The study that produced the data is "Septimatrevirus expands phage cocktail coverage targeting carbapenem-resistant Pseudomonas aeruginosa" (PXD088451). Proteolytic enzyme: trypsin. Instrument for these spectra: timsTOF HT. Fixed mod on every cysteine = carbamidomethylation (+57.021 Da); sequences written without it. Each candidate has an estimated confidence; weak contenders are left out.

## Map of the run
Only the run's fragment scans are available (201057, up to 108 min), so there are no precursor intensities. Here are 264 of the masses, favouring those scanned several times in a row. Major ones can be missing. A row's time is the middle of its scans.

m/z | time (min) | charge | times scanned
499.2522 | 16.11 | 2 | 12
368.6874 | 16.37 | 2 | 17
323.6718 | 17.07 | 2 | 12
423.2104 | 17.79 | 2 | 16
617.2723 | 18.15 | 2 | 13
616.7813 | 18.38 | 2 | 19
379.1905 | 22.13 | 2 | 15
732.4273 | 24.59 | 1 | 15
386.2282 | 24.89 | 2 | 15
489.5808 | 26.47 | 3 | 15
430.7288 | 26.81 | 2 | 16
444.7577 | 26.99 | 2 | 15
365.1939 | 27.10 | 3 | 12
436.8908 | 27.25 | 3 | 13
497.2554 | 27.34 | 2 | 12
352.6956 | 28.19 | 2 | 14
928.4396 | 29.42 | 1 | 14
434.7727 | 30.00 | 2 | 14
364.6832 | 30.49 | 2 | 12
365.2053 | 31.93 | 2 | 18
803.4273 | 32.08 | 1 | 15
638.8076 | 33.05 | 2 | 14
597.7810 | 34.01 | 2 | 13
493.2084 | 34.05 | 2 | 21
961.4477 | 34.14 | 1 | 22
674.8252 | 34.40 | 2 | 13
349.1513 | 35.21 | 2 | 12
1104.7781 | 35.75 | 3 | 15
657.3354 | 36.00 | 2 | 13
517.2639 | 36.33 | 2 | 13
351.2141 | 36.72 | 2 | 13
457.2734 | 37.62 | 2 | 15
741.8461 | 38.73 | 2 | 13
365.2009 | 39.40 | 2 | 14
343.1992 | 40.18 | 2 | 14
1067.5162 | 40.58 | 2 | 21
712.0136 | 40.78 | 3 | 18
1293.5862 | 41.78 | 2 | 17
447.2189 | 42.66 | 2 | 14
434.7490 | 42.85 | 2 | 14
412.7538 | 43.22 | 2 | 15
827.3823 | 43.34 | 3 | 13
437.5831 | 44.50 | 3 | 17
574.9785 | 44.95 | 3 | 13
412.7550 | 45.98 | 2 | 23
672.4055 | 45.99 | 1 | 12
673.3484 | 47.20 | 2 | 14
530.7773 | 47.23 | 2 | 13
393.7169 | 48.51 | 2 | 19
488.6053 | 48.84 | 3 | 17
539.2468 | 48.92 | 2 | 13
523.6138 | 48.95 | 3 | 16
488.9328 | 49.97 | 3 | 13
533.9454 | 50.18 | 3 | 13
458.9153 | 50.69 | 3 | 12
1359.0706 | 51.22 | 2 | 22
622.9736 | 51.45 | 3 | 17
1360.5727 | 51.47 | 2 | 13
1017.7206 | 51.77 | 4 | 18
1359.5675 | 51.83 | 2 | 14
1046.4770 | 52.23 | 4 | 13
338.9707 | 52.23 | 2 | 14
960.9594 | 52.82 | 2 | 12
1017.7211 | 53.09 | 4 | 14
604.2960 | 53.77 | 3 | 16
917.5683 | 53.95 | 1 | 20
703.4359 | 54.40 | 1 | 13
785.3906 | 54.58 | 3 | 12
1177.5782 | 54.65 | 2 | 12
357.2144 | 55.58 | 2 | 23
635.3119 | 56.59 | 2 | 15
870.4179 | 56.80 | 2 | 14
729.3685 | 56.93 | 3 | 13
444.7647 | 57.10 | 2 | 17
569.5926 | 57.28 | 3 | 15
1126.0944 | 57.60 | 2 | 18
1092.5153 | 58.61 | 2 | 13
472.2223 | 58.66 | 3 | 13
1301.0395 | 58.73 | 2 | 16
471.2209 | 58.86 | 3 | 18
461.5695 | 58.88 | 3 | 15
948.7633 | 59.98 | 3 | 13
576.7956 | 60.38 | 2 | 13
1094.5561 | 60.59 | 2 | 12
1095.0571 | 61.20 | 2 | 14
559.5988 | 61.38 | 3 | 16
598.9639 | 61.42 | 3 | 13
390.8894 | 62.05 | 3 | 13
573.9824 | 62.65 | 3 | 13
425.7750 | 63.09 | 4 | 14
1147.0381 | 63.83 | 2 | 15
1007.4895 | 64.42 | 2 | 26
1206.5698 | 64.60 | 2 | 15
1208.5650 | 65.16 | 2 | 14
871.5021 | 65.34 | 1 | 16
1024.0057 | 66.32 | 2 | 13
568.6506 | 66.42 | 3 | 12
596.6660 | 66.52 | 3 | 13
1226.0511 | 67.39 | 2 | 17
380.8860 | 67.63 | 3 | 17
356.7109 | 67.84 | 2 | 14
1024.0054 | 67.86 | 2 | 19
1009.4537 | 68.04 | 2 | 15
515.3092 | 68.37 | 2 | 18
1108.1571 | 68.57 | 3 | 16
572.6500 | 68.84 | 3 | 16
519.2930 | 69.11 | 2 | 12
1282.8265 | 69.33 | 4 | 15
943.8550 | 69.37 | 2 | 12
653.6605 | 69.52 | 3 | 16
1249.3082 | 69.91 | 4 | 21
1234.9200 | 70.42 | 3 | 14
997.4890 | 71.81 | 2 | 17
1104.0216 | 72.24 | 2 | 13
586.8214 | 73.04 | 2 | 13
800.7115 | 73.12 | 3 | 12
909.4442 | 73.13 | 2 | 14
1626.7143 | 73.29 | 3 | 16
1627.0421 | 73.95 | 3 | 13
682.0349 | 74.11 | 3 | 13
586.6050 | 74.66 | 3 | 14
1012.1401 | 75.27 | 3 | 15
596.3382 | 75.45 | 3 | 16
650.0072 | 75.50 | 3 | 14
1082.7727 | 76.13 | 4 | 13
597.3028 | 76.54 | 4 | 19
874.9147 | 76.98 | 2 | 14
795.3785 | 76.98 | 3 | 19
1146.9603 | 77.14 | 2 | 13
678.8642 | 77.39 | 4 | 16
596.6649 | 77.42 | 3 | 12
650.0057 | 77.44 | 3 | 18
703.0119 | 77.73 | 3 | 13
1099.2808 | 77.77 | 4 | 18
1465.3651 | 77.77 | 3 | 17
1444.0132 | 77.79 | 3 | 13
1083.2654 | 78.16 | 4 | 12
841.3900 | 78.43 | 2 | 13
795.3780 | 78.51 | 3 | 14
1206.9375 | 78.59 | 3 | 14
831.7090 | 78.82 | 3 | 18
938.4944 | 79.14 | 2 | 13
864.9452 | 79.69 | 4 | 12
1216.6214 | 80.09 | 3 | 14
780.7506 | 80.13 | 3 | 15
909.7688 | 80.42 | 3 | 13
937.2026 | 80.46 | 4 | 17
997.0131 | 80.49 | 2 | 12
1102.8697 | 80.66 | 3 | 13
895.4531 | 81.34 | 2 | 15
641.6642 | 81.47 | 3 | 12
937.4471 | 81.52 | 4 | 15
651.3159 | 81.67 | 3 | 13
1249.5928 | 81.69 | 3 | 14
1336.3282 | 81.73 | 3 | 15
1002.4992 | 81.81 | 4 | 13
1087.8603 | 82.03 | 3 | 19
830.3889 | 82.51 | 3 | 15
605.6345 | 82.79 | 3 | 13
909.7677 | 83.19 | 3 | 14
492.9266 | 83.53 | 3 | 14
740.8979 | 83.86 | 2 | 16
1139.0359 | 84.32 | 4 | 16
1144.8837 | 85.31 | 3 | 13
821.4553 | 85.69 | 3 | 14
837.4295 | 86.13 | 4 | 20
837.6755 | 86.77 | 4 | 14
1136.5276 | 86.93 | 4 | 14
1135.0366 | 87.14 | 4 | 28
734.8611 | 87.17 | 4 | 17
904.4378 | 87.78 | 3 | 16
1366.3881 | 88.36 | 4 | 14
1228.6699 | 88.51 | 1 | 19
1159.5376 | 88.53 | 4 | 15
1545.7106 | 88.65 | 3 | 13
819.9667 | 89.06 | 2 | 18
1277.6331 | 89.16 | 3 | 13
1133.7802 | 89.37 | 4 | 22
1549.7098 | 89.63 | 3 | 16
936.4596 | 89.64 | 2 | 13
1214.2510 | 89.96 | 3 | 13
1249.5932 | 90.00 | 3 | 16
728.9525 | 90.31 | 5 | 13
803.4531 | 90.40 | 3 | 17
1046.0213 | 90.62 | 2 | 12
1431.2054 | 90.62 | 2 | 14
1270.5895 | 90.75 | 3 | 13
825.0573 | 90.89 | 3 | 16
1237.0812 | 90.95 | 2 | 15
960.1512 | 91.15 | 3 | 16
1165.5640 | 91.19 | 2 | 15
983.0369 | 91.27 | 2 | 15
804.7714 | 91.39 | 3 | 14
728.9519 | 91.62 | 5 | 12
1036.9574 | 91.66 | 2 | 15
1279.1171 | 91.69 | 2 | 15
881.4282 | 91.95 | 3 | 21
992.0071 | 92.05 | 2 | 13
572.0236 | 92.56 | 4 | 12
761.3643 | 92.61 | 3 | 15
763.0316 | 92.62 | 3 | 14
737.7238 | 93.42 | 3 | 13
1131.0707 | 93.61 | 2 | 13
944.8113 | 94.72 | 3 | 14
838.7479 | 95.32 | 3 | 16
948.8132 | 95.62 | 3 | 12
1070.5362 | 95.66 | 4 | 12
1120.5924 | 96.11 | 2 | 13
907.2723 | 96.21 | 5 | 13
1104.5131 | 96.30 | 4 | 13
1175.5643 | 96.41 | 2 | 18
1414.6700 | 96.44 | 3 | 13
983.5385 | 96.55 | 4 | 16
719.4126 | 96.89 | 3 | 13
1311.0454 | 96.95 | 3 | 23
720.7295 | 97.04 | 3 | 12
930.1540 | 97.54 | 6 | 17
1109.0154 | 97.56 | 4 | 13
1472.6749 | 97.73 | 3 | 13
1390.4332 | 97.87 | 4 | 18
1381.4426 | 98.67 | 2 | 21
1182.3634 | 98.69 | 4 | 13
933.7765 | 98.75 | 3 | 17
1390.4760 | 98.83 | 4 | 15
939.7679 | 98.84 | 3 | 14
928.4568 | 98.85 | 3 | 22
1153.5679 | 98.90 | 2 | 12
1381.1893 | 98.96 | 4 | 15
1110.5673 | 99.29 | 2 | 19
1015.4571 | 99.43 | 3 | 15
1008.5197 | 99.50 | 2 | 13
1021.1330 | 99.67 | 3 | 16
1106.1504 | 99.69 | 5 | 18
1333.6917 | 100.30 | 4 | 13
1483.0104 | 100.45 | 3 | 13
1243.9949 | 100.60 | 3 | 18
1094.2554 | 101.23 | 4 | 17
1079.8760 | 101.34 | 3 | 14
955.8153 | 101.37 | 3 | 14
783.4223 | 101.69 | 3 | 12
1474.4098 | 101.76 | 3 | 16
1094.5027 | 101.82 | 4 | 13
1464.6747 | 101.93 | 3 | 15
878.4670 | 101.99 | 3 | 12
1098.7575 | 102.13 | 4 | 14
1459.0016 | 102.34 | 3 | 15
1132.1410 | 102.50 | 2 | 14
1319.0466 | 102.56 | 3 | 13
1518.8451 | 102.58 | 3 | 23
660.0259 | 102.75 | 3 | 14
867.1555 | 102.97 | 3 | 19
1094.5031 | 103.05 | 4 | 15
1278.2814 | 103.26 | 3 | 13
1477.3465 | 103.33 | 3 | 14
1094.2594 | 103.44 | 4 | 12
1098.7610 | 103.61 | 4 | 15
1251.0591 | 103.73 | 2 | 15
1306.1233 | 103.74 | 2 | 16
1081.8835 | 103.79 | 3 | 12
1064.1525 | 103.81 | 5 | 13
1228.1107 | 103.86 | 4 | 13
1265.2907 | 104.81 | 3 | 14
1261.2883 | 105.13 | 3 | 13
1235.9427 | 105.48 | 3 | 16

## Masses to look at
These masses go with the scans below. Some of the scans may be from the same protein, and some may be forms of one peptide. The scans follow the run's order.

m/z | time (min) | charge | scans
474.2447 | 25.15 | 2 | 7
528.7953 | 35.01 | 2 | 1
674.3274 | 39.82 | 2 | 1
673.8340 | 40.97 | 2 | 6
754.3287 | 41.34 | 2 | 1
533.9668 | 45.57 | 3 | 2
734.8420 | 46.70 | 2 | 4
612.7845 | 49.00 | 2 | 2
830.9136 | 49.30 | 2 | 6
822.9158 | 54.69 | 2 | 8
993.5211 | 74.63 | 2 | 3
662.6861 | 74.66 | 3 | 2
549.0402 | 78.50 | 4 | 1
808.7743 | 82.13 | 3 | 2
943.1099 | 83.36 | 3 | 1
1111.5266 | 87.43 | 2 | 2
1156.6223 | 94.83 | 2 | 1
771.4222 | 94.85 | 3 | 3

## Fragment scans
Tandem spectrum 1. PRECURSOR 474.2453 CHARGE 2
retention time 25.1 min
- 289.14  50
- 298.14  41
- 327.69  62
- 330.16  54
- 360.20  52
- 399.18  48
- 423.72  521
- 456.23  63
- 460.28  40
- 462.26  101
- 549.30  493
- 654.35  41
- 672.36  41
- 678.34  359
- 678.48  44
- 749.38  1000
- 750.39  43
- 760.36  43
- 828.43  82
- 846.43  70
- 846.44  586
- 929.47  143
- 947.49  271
Matches: {"TPAESSSLR": "99%"}
Fragment ions:
y7: 749.38
y8++: 423.72
y5: 549.30
y6: 678.34
y4: 462.26
y8-H2O: 828.43
y8: 846.43
b4: 399.18
internal PAE: 298.14

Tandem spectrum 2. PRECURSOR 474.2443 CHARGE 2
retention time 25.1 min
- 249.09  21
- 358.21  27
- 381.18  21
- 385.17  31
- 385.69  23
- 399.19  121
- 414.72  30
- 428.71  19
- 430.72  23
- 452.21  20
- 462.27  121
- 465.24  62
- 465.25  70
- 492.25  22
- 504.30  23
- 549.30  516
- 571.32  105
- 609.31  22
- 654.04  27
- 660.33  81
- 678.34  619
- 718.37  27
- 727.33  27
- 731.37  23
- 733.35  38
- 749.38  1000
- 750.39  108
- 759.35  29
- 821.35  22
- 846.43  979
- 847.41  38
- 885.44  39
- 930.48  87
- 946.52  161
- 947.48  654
Same precursor as scan 1 and at about the same time. Shared peaks include scan 1's b4, y4, y5, y6, y7 and y8.
Matches: {"TPAESSSLR": "99%"}
Fragment ions:
y7: 749.38
y8: 846.43
prec: 947.48
y6: 678.34
y5: 549.30
b4: 399.19
y4: 462.27
y6-H2O: 660.33
prec-H2O++: 465.24
internal PAES: 385.17
y8-H2O++: 414.72
y3-NH3: 358.21
y7-H2O: 731.37
b4-H2O: 381.18

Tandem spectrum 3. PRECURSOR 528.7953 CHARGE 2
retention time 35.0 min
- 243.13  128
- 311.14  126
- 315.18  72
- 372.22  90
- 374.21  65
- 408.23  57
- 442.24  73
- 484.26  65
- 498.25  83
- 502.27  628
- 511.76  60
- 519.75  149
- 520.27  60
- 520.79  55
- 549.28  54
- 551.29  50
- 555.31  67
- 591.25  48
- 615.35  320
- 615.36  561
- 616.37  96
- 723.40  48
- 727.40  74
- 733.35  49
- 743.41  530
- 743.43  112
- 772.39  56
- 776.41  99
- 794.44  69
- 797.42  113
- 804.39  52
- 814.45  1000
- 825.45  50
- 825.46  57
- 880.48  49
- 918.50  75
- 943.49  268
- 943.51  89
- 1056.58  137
Matches: {"LEAQLQQAR": "99%"}
Fragment ions:
y7: 814.45
y4: 502.27
y5: 615.36
y6: 743.41
y8: 943.49
prec: 1056.58
b2: 243.13
y7-NH3: 797.42
y6++: 372.22
b4: 442.24
b5: 555.31
y3: 374.21
prec-NH3++: 520.27

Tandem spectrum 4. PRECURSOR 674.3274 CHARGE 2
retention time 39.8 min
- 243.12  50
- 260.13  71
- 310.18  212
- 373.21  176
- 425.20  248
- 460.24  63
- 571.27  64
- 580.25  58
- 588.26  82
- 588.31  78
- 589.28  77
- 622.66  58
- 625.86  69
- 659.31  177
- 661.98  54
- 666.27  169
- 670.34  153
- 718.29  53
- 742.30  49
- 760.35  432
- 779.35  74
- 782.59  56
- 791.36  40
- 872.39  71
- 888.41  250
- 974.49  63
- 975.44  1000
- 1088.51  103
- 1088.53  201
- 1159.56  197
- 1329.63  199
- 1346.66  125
Matches: {"STAISQTAYN[Deamidated]YK": "99%"}
Fragment ions:
y8: 975.44
y6: 760.35
y7: 888.41
y3: 425.20
y2: 310.18
y9: 1088.53
y10: 1159.56
y5: 659.31
b4: 373.21
b6: 588.31
b3: 260.13
b6-NH3: 571.27
b5: 460.24

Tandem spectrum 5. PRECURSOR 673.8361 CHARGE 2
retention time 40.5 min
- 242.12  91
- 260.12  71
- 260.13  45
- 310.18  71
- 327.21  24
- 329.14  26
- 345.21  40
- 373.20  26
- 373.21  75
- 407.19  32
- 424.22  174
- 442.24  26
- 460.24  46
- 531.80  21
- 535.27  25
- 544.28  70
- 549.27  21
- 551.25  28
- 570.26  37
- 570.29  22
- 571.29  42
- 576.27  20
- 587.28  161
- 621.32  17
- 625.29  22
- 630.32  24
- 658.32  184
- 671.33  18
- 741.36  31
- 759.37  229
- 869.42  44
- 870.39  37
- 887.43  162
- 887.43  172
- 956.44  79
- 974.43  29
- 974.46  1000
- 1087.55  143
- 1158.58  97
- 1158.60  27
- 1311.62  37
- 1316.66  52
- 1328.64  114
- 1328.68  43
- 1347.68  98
Against scan 4, the neutral mass is about 0.98 Da lighter. The peaks in common include scan 4's b3, b4, b5 and y2. Shifted by that mass: that scan's y3 to 424.22, y5 to 658.32, y6 to 759.37, y7 to 887.43, y8 to 974.46.
Matches: {"STAISQTAYNYK": "99%"}
Fragment ions:
y8: 974.46
y6: 759.37
y5: 658.32
y3: 424.22
y7: 887.43
y4: 587.28
y9: 1087.55
y10: 1158.58
b3-H2O: 242.12
y8-H2O: 956.44
b4: 373.21
y2: 310.18
b3: 260.12
y9++: 544.28
b5: 460.24
y7-H2O: 869.42
y4-NH3: 570.26
y3-NH3: 407.19
y6-H2O: 741.36
b5-H2O: 442.24
y9-H2O++: 535.27
y11++: 630.32
b6-H2O: 570.29
b7-H2O: 671.33
y11-H2O++: 621.32

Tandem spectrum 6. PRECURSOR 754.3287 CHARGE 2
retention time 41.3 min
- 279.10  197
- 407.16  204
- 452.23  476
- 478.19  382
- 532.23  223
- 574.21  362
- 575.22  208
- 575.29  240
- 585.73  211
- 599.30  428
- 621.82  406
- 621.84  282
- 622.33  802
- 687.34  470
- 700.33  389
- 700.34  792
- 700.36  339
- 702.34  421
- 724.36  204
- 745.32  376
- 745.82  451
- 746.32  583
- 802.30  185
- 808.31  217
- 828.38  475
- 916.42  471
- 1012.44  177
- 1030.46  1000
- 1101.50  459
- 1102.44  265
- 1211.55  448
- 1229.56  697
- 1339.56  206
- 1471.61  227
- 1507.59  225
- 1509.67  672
Matches: {"YDQANSETFYGGR": "99%"}
Fragment ions:
y9: 1030.46
y6: 700.34
y11: 1229.56
prec-NH3++ isotope: 746.32
y4: 452.23
y8: 916.42
y10: 1101.50
prec-NH3++: 745.82
y11-H2O: 1211.55
y5: 599.30
b4: 478.19
prec-H2O++: 745.32
b7: 808.31
b3: 407.16
b2: 279.10
y9-H2O: 1012.44

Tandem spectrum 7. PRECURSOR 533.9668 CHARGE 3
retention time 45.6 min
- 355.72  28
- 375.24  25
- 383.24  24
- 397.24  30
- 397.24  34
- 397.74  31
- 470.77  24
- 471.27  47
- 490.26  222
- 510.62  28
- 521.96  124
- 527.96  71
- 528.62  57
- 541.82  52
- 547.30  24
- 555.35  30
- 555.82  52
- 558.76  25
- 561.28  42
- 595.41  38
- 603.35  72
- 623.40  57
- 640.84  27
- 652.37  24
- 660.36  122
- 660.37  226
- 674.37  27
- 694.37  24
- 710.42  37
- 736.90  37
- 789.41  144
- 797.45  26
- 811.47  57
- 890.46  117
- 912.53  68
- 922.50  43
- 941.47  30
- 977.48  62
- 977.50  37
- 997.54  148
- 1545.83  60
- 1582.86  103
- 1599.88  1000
Matches: {"KRPQISTEGLDISR": "99%"}
Fragment ions:
prec: 1599.88
y6: 660.37
y4: 490.26
b9: 997.54
y7: 789.41
y8: 890.46
y5: 603.35
prec-H2O+++: 527.96
y9: 977.48
b5: 623.40
b7: 811.47
b10++: 555.82
b8-H2O: 922.50
a5: 595.41
b6: 710.42
b7-H2O++ isotope: 397.74
b7-H2O++: 397.24
b6++: 355.72
y3: 375.24
b10-NH3++: 547.30
b8++: 470.77

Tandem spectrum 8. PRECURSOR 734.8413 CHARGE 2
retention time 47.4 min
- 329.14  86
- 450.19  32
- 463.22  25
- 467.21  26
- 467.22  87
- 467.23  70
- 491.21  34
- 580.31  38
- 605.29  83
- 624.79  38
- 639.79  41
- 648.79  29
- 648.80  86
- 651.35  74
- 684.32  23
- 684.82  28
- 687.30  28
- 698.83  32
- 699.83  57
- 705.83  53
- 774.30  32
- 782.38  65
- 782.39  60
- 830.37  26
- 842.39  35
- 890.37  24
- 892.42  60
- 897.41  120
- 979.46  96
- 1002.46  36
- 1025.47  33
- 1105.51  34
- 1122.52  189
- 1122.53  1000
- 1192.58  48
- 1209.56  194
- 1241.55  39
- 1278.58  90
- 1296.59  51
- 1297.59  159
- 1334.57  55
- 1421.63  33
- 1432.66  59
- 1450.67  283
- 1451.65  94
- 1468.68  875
Matches: {"TASSPQDMAIYER": "99%"}
Fragment ions:
y9: 1122.53
prec: 1468.68
y10: 1209.56
y7: 897.41
y11-H2O: 1278.58
y3: 467.22
b4-H2O: 329.14
y11++: 648.80
y10++: 605.29
y5: 651.35
y6: 782.38
y11: 1296.59
y11-H2O++: 639.79
y4: 580.31
b10: 1002.46
y9-NH3: 1105.51
y8: 1025.47
y3-NH3: 450.19
y12++ isotope: 684.82
b7: 687.30
y12++: 684.32

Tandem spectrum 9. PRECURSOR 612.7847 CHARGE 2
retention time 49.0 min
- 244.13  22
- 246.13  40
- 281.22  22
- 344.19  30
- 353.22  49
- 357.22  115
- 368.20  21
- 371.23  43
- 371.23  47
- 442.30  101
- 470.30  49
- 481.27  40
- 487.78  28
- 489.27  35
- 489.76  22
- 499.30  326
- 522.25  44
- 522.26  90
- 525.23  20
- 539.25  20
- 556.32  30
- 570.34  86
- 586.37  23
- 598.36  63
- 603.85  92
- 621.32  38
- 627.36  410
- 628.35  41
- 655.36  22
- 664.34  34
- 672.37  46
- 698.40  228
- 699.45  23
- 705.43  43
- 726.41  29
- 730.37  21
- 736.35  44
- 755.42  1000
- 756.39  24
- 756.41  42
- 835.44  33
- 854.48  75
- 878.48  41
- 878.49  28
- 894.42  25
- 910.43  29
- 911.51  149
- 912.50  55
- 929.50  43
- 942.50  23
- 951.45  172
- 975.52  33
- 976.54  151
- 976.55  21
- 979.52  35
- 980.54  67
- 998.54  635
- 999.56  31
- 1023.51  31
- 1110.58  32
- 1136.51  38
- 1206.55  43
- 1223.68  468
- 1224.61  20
Matches: {"SWGGTDVPDYK": "70%"}
Fragment ions:
y9: 951.45
y4: 522.26
y6: 736.35
a2: 246.13
y5: 621.32
y8: 894.42

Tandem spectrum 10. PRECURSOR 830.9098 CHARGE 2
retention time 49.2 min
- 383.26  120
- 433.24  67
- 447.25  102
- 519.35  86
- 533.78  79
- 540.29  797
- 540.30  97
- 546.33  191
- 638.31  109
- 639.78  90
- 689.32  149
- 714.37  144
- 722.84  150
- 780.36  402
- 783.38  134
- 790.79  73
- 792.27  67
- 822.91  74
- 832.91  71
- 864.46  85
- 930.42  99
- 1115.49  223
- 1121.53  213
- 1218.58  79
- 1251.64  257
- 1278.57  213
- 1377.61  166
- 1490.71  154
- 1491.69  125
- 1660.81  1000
Matches: {"VALVYGQM[Oxidation]NEPPGNR": "99%"}
Fragment ions:
prec: 1660.81
y5: 540.29
b12-CH4SO: 1251.64
y10: 1115.49
b10: 1121.53
y11: 1278.57
b5: 546.33
y12: 1377.61
y13: 1490.71
y12++: 689.32
b7-NH3: 714.37
y7: 783.38
b4: 383.26
y8: 930.42
y11++: 639.78
b11: 1218.58

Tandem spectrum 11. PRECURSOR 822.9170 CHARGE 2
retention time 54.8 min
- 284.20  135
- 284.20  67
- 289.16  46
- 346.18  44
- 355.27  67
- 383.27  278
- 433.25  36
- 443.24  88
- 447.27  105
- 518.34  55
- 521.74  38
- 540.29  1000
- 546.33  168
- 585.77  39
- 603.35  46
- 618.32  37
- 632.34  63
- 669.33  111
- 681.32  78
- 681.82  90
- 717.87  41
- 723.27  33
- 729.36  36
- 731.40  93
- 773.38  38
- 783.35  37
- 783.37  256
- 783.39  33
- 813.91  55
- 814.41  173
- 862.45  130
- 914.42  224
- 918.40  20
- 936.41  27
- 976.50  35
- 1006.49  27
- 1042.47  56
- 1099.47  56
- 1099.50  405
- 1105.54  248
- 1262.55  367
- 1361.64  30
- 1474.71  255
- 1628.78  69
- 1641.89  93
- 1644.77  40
Relative to scan 10, this peptide measures about 15.99 Da lighter. The peaks in common include scan 10's b4, b5, y5 and y7. Moved by the same mass, divided by the ion's charge: scan 10's b10 to 1105.54, y8 to 914.42, y10 to 1099.50, y12 to 1361.64, y12++ to 681.32.
Matches: {"VALVYGQMNEPPGNR": "99%"}
Fragment ions:
y5: 540.29
y10: 1099.50
y11: 1262.55
b4: 383.27
y7: 783.37
y13: 1474.71
b10: 1105.54
y8: 914.42
prec-NH3++: 814.41
b5: 546.33
b3: 284.20
b8: 862.45
y6: 669.33
b7: 731.40
y12++ isotope: 681.82
y4: 443.24
y12++: 681.32
a4: 355.27
y9: 1042.47
a5: 518.34
prec-H2O++: 813.91
y2: 289.16
b6: 603.35
y3: 346.18
y14++: 773.38
y9++: 521.74
internal LVYG: 433.25
y13-NH3++: 729.36
b9: 976.50
y12: 1361.64

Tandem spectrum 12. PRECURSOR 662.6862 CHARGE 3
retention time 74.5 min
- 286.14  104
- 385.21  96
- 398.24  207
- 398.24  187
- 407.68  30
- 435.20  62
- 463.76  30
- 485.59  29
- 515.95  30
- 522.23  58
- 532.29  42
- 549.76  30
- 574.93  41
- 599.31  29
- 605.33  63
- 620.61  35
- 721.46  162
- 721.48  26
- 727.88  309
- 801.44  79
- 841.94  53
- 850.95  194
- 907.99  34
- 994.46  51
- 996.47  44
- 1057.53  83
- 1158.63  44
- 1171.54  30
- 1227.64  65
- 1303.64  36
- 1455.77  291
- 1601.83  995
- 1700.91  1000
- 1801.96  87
Matches: {"DGIVFPEAHSPDPLLPPGK": "90%"}
Fragment ions:
y16: 1700.91
y15: 1601.83
y14++: 727.88
y4: 398.24
y16++: 850.95
y7: 721.46
b3: 286.14
b4: 385.21
y17+++: 605.33
internal PEAH: 435.20
internal PEAHS: 522.23
y16-H2O++: 841.94

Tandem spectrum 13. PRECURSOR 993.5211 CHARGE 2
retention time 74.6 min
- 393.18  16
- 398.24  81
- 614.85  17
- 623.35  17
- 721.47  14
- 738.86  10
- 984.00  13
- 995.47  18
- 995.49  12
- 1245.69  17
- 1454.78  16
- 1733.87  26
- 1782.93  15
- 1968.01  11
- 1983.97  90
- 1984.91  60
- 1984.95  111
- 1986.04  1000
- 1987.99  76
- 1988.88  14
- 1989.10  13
Matches: {"DGIVFPEAHSPDPLLPPGK": "90%"}
Fragment ions:
y4: 398.24
y12++: 614.85
y14: 1454.78
b17: 1782.93
y7: 721.47

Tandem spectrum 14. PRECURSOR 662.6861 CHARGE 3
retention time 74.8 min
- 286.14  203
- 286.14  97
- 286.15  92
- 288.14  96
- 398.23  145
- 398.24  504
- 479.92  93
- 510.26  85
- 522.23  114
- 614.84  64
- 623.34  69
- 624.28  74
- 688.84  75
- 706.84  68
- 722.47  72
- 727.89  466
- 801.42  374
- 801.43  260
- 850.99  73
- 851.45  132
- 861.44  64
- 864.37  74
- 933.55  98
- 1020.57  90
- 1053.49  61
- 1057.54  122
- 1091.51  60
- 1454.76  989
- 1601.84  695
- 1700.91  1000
Same precursor as scan 12 and at about the same time. Shared peaks include that scan's b3, y4, y14++, y15 and y16.
Matches: {"DGIVFPEAHSPDPLLPPGK": "90%"}
Fragment ions:
y16: 1700.91
y14: 1454.76
y15: 1601.84
y4: 398.24
y14++: 727.89
y15++: 801.42
b3: 286.14
internal PEAHS: 522.23
y9: 933.55
y10: 1020.57
b12-H2O++: 624.28
y12++: 614.84
b10: 1053.49

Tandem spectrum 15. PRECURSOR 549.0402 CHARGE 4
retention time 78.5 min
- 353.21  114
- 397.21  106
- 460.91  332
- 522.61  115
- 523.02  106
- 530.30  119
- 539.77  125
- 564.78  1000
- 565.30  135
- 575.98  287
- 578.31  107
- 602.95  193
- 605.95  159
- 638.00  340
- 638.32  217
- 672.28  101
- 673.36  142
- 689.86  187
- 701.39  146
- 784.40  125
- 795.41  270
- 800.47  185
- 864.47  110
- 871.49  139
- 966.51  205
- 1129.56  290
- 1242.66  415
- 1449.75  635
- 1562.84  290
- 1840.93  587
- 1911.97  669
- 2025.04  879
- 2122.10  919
Matches: {"APLADYLAHLPLAEEERER": "99%"}
Fragment ions:
y9++: 564.78
y18: 2122.10
y17: 2025.04
y16: 1911.97
y12: 1449.75
y15: 1840.93
y16+++: 638.00
y13: 1562.84
y14+++: 575.98
y11++: 689.86
internal PLADYL: 673.36
internal PLAD: 397.21

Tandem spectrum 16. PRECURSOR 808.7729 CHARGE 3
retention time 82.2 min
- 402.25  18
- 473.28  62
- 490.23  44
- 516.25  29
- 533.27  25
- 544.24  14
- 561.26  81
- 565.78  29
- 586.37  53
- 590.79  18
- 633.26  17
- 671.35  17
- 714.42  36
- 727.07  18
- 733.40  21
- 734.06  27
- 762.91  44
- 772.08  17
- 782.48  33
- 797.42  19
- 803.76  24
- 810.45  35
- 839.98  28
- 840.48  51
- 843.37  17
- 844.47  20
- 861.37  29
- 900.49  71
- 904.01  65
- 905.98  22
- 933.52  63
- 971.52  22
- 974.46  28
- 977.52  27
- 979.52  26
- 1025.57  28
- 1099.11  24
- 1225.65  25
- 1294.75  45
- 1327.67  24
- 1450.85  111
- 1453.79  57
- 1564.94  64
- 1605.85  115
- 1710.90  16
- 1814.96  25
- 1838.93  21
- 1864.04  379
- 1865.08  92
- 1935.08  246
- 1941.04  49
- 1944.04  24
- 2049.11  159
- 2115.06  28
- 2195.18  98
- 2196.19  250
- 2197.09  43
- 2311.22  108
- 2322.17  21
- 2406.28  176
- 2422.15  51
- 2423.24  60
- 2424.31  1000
Matches: {"IDFNAGQDIRPLLAGEQLAQVR": "99%"}
Fragment ions:
prec: 2424.31
y17: 1864.04
y20: 2196.19
y18: 1935.08
y19: 2049.11
y13: 1450.85
y21: 2311.22
b5: 561.26
y8: 900.49
y16++: 904.01
y4: 473.28
b13: 1453.79
y5: 586.37
y15++ isotope: 840.48
y12: 1294.75
b4: 490.23
b14++: 762.91
y6: 714.42
y14++: 782.48
b10++: 565.78
b8: 861.37
y15++: 839.98
b9: 974.46
a5: 533.27
y9: 971.52
b17: 1838.93
y3: 402.25
b8-H2O: 843.37
b16: 1710.90
b5-NH3: 544.24

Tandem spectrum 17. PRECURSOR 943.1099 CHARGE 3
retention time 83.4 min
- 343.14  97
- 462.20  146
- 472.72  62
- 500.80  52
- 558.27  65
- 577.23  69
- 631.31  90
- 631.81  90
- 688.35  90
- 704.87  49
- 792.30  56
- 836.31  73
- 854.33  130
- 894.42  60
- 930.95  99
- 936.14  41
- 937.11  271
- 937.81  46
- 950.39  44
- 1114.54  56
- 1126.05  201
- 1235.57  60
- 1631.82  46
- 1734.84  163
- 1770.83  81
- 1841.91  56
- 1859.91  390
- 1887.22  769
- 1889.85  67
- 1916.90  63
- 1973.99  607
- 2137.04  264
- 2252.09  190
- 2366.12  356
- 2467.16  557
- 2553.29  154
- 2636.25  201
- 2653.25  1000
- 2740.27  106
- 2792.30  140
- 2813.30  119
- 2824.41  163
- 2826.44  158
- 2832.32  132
Matches: {"SSWTDNYLQTQELFGITDDHELSK": "99%"}
Fragment ions:
y22: 2653.25
y17: 1973.99
y21: 2467.16
y20: 2366.12
prec-H2O+++: 937.11
y18: 2137.04
y22-NH3: 2636.25
y19++: 1126.05
b4: 462.20
b7: 854.33
y23: 2740.27
y16++: 930.95
b3-H2O: 343.14
y11++ isotope: 631.81
y11++: 631.31
b5: 577.23
y8++: 472.72
y10: 1114.54
b8-NH3: 950.39

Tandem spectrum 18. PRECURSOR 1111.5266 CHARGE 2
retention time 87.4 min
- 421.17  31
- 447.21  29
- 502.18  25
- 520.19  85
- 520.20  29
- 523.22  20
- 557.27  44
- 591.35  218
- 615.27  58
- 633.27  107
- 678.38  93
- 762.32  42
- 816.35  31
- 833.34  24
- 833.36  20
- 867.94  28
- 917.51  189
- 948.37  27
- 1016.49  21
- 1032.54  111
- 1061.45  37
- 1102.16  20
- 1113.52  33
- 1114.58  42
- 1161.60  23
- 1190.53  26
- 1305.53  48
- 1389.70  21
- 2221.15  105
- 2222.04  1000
Matches: {"EGMMAIEADIEDPAASPIFSK": "99%"}
Fragment ions:
prec: 2222.04
y5: 591.35
y9: 917.51
y10: 1032.54
b6: 633.27
y6: 678.38
b5: 520.19
b6-H2O: 615.27
b12: 1305.53
b7: 762.32
b10: 1061.45
internal MMAI: 447.21
b9: 948.37
b11: 1190.53
b5-H2O: 502.18
b8: 833.34
y11: 1161.60
y13: 1389.70

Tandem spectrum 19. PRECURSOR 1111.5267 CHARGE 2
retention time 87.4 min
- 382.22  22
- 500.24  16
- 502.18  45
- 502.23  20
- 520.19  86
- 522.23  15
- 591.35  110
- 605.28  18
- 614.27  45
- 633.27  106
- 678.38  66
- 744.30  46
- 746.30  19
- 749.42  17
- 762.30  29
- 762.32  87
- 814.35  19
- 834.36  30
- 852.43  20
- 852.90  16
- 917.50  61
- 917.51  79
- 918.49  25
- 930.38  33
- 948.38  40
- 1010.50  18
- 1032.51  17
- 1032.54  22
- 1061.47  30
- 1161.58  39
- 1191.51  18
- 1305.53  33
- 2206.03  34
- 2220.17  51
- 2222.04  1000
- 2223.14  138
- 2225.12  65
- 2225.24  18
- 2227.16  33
The same precursor as scan 18 and at about the same time. Shared peaks include that scan's b9, b10, b12, y5, y6, y9, y10 and y11.
Matches: {"EGMMAIEADIEDPAASPIFSK": "99%"}
Fragment ions:
prec: 2222.04
y5: 591.35
b6: 633.27
b7: 762.32
b5: 520.19
y9: 917.51
y6: 678.38
b7-H2O: 744.30
b5-H2O: 502.18
b9: 948.38
y11: 1161.58
b9-H2O: 930.38
b12: 1305.53
b10: 1061.47
y10: 1032.54
a6: 605.28
y7: 749.42

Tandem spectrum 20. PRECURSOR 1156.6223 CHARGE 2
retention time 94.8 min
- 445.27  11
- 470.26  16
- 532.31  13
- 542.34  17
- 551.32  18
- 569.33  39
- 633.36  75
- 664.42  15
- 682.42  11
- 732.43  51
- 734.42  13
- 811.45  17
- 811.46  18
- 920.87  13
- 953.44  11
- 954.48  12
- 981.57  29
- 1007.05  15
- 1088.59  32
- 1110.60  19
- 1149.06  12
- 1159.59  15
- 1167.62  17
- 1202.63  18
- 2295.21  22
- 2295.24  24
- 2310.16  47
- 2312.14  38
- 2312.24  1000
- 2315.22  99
Matches: {"EGLAVVLEGLEGGEQVVTSGQLK": "99%"}
Fragment ions:
prec: 2312.24
y6: 633.36
y7: 732.43
b6: 569.33
y10: 1088.59
b10: 981.57
b11: 1110.60
b8: 811.46
b6-H2O: 551.32
y12: 1202.63
b12: 1167.62
b5: 470.26
y20++: 1007.05
b7-H2O: 664.42
y5: 532.31
y4: 445.27
b7: 682.42

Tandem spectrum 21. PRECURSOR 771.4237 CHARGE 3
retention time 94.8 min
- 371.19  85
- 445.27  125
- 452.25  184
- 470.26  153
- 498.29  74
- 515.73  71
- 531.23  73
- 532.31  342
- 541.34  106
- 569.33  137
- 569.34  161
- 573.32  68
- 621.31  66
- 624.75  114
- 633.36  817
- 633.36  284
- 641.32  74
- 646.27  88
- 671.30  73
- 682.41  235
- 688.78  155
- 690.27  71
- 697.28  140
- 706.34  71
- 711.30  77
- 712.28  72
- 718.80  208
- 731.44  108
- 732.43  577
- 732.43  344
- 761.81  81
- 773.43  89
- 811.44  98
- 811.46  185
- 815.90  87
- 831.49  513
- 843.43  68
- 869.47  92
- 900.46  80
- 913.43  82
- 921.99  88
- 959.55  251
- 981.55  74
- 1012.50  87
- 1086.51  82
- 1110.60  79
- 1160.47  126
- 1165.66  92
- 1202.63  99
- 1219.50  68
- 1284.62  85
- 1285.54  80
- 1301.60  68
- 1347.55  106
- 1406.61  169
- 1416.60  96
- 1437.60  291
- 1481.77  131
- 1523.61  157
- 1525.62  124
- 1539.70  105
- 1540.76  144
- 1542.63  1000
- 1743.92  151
Same neutral mass as scan 20, at another charge and at about the same time. Shared peaks include that scan's b7, b8, b11, y4, y5, y6, y7 and y12.
Matches: {"EGLAVVLEGLEGGEQVVTSGQLK": "99%"}
Fragment ions:
y6: 633.36
y7: 732.43
y8: 831.49
y5: 532.31
y9: 959.55
b7: 682.41
b8: 811.46
b5-H2O: 452.25
b5: 470.26
y17: 1743.92
b6: 569.33
b15: 1481.77
y4: 445.27
y12: 1202.63
y18++: 921.99
y16++: 815.90
b4: 371.19
b11: 1110.60
b10: 981.55
y11++: 573.32

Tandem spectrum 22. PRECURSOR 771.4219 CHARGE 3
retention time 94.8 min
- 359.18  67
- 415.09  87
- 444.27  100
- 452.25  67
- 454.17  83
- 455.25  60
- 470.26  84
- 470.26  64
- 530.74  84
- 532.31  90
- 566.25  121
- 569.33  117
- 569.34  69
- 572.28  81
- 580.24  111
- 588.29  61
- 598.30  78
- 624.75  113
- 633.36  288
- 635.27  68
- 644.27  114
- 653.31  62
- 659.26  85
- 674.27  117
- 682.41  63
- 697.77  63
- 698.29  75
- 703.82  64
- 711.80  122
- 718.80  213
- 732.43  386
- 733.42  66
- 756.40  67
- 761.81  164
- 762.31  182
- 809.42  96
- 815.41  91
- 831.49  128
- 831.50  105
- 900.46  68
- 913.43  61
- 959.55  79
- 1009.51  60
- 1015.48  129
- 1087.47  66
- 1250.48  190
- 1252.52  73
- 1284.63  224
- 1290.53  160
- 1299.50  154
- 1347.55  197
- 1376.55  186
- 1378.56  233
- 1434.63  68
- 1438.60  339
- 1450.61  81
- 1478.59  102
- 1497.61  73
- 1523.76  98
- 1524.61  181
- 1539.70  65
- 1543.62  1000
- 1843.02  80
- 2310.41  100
The same precursor as scan 21 and at about the same time. Recurring here: that scan's b5, b6, b7, y5, y6, y7, y8 and y9.
Matches: {"EGLAVVLEGLEGGEQVVTSGQLK": "90%"}
Fragment ions:
y7: 732.43
y6: 633.36
y8: 831.49
b6: 569.33
y5: 532.31
y9: 959.55
b5-H2O: 452.25
b5: 470.26
b7: 682.41

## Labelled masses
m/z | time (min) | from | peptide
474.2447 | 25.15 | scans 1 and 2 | TPAESSSLR
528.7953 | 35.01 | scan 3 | LEAQLQQAR
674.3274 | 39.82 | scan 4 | STAISQTAYN[Deamidated]YK
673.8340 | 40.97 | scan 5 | STAISQTAYNYK
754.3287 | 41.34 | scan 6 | YDQANSETFYGGR
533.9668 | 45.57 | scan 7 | KRPQISTEGLDISR
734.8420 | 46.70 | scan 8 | TASSPQDMAIYER
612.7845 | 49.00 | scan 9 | SWGGTDVPDYK (uncertain)
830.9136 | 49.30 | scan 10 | VALVYGQM[Oxidation]NEPPGNR
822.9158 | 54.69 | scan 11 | VALVYGQMNEPPGNR
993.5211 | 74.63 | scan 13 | DGIVFPEAHSPDPLLPPGK
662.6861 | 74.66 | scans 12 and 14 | DGIVFPEAHSPDPLLPPGK
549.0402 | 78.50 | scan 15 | APLADYLAHLPLAEEERER
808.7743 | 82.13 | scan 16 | IDFNAGQDIRPLLAGEQLAQVR
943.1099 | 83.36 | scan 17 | SSWTDNYLQTQELFGITDDHELSK
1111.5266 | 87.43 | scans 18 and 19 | EGMMAIEADIEDPAASPIFSK
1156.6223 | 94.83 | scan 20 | EGLAVVLEGLEGGEQVVTSGQLK
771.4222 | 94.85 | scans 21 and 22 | EGLAVVLEGLEGGEQVVTSGQLK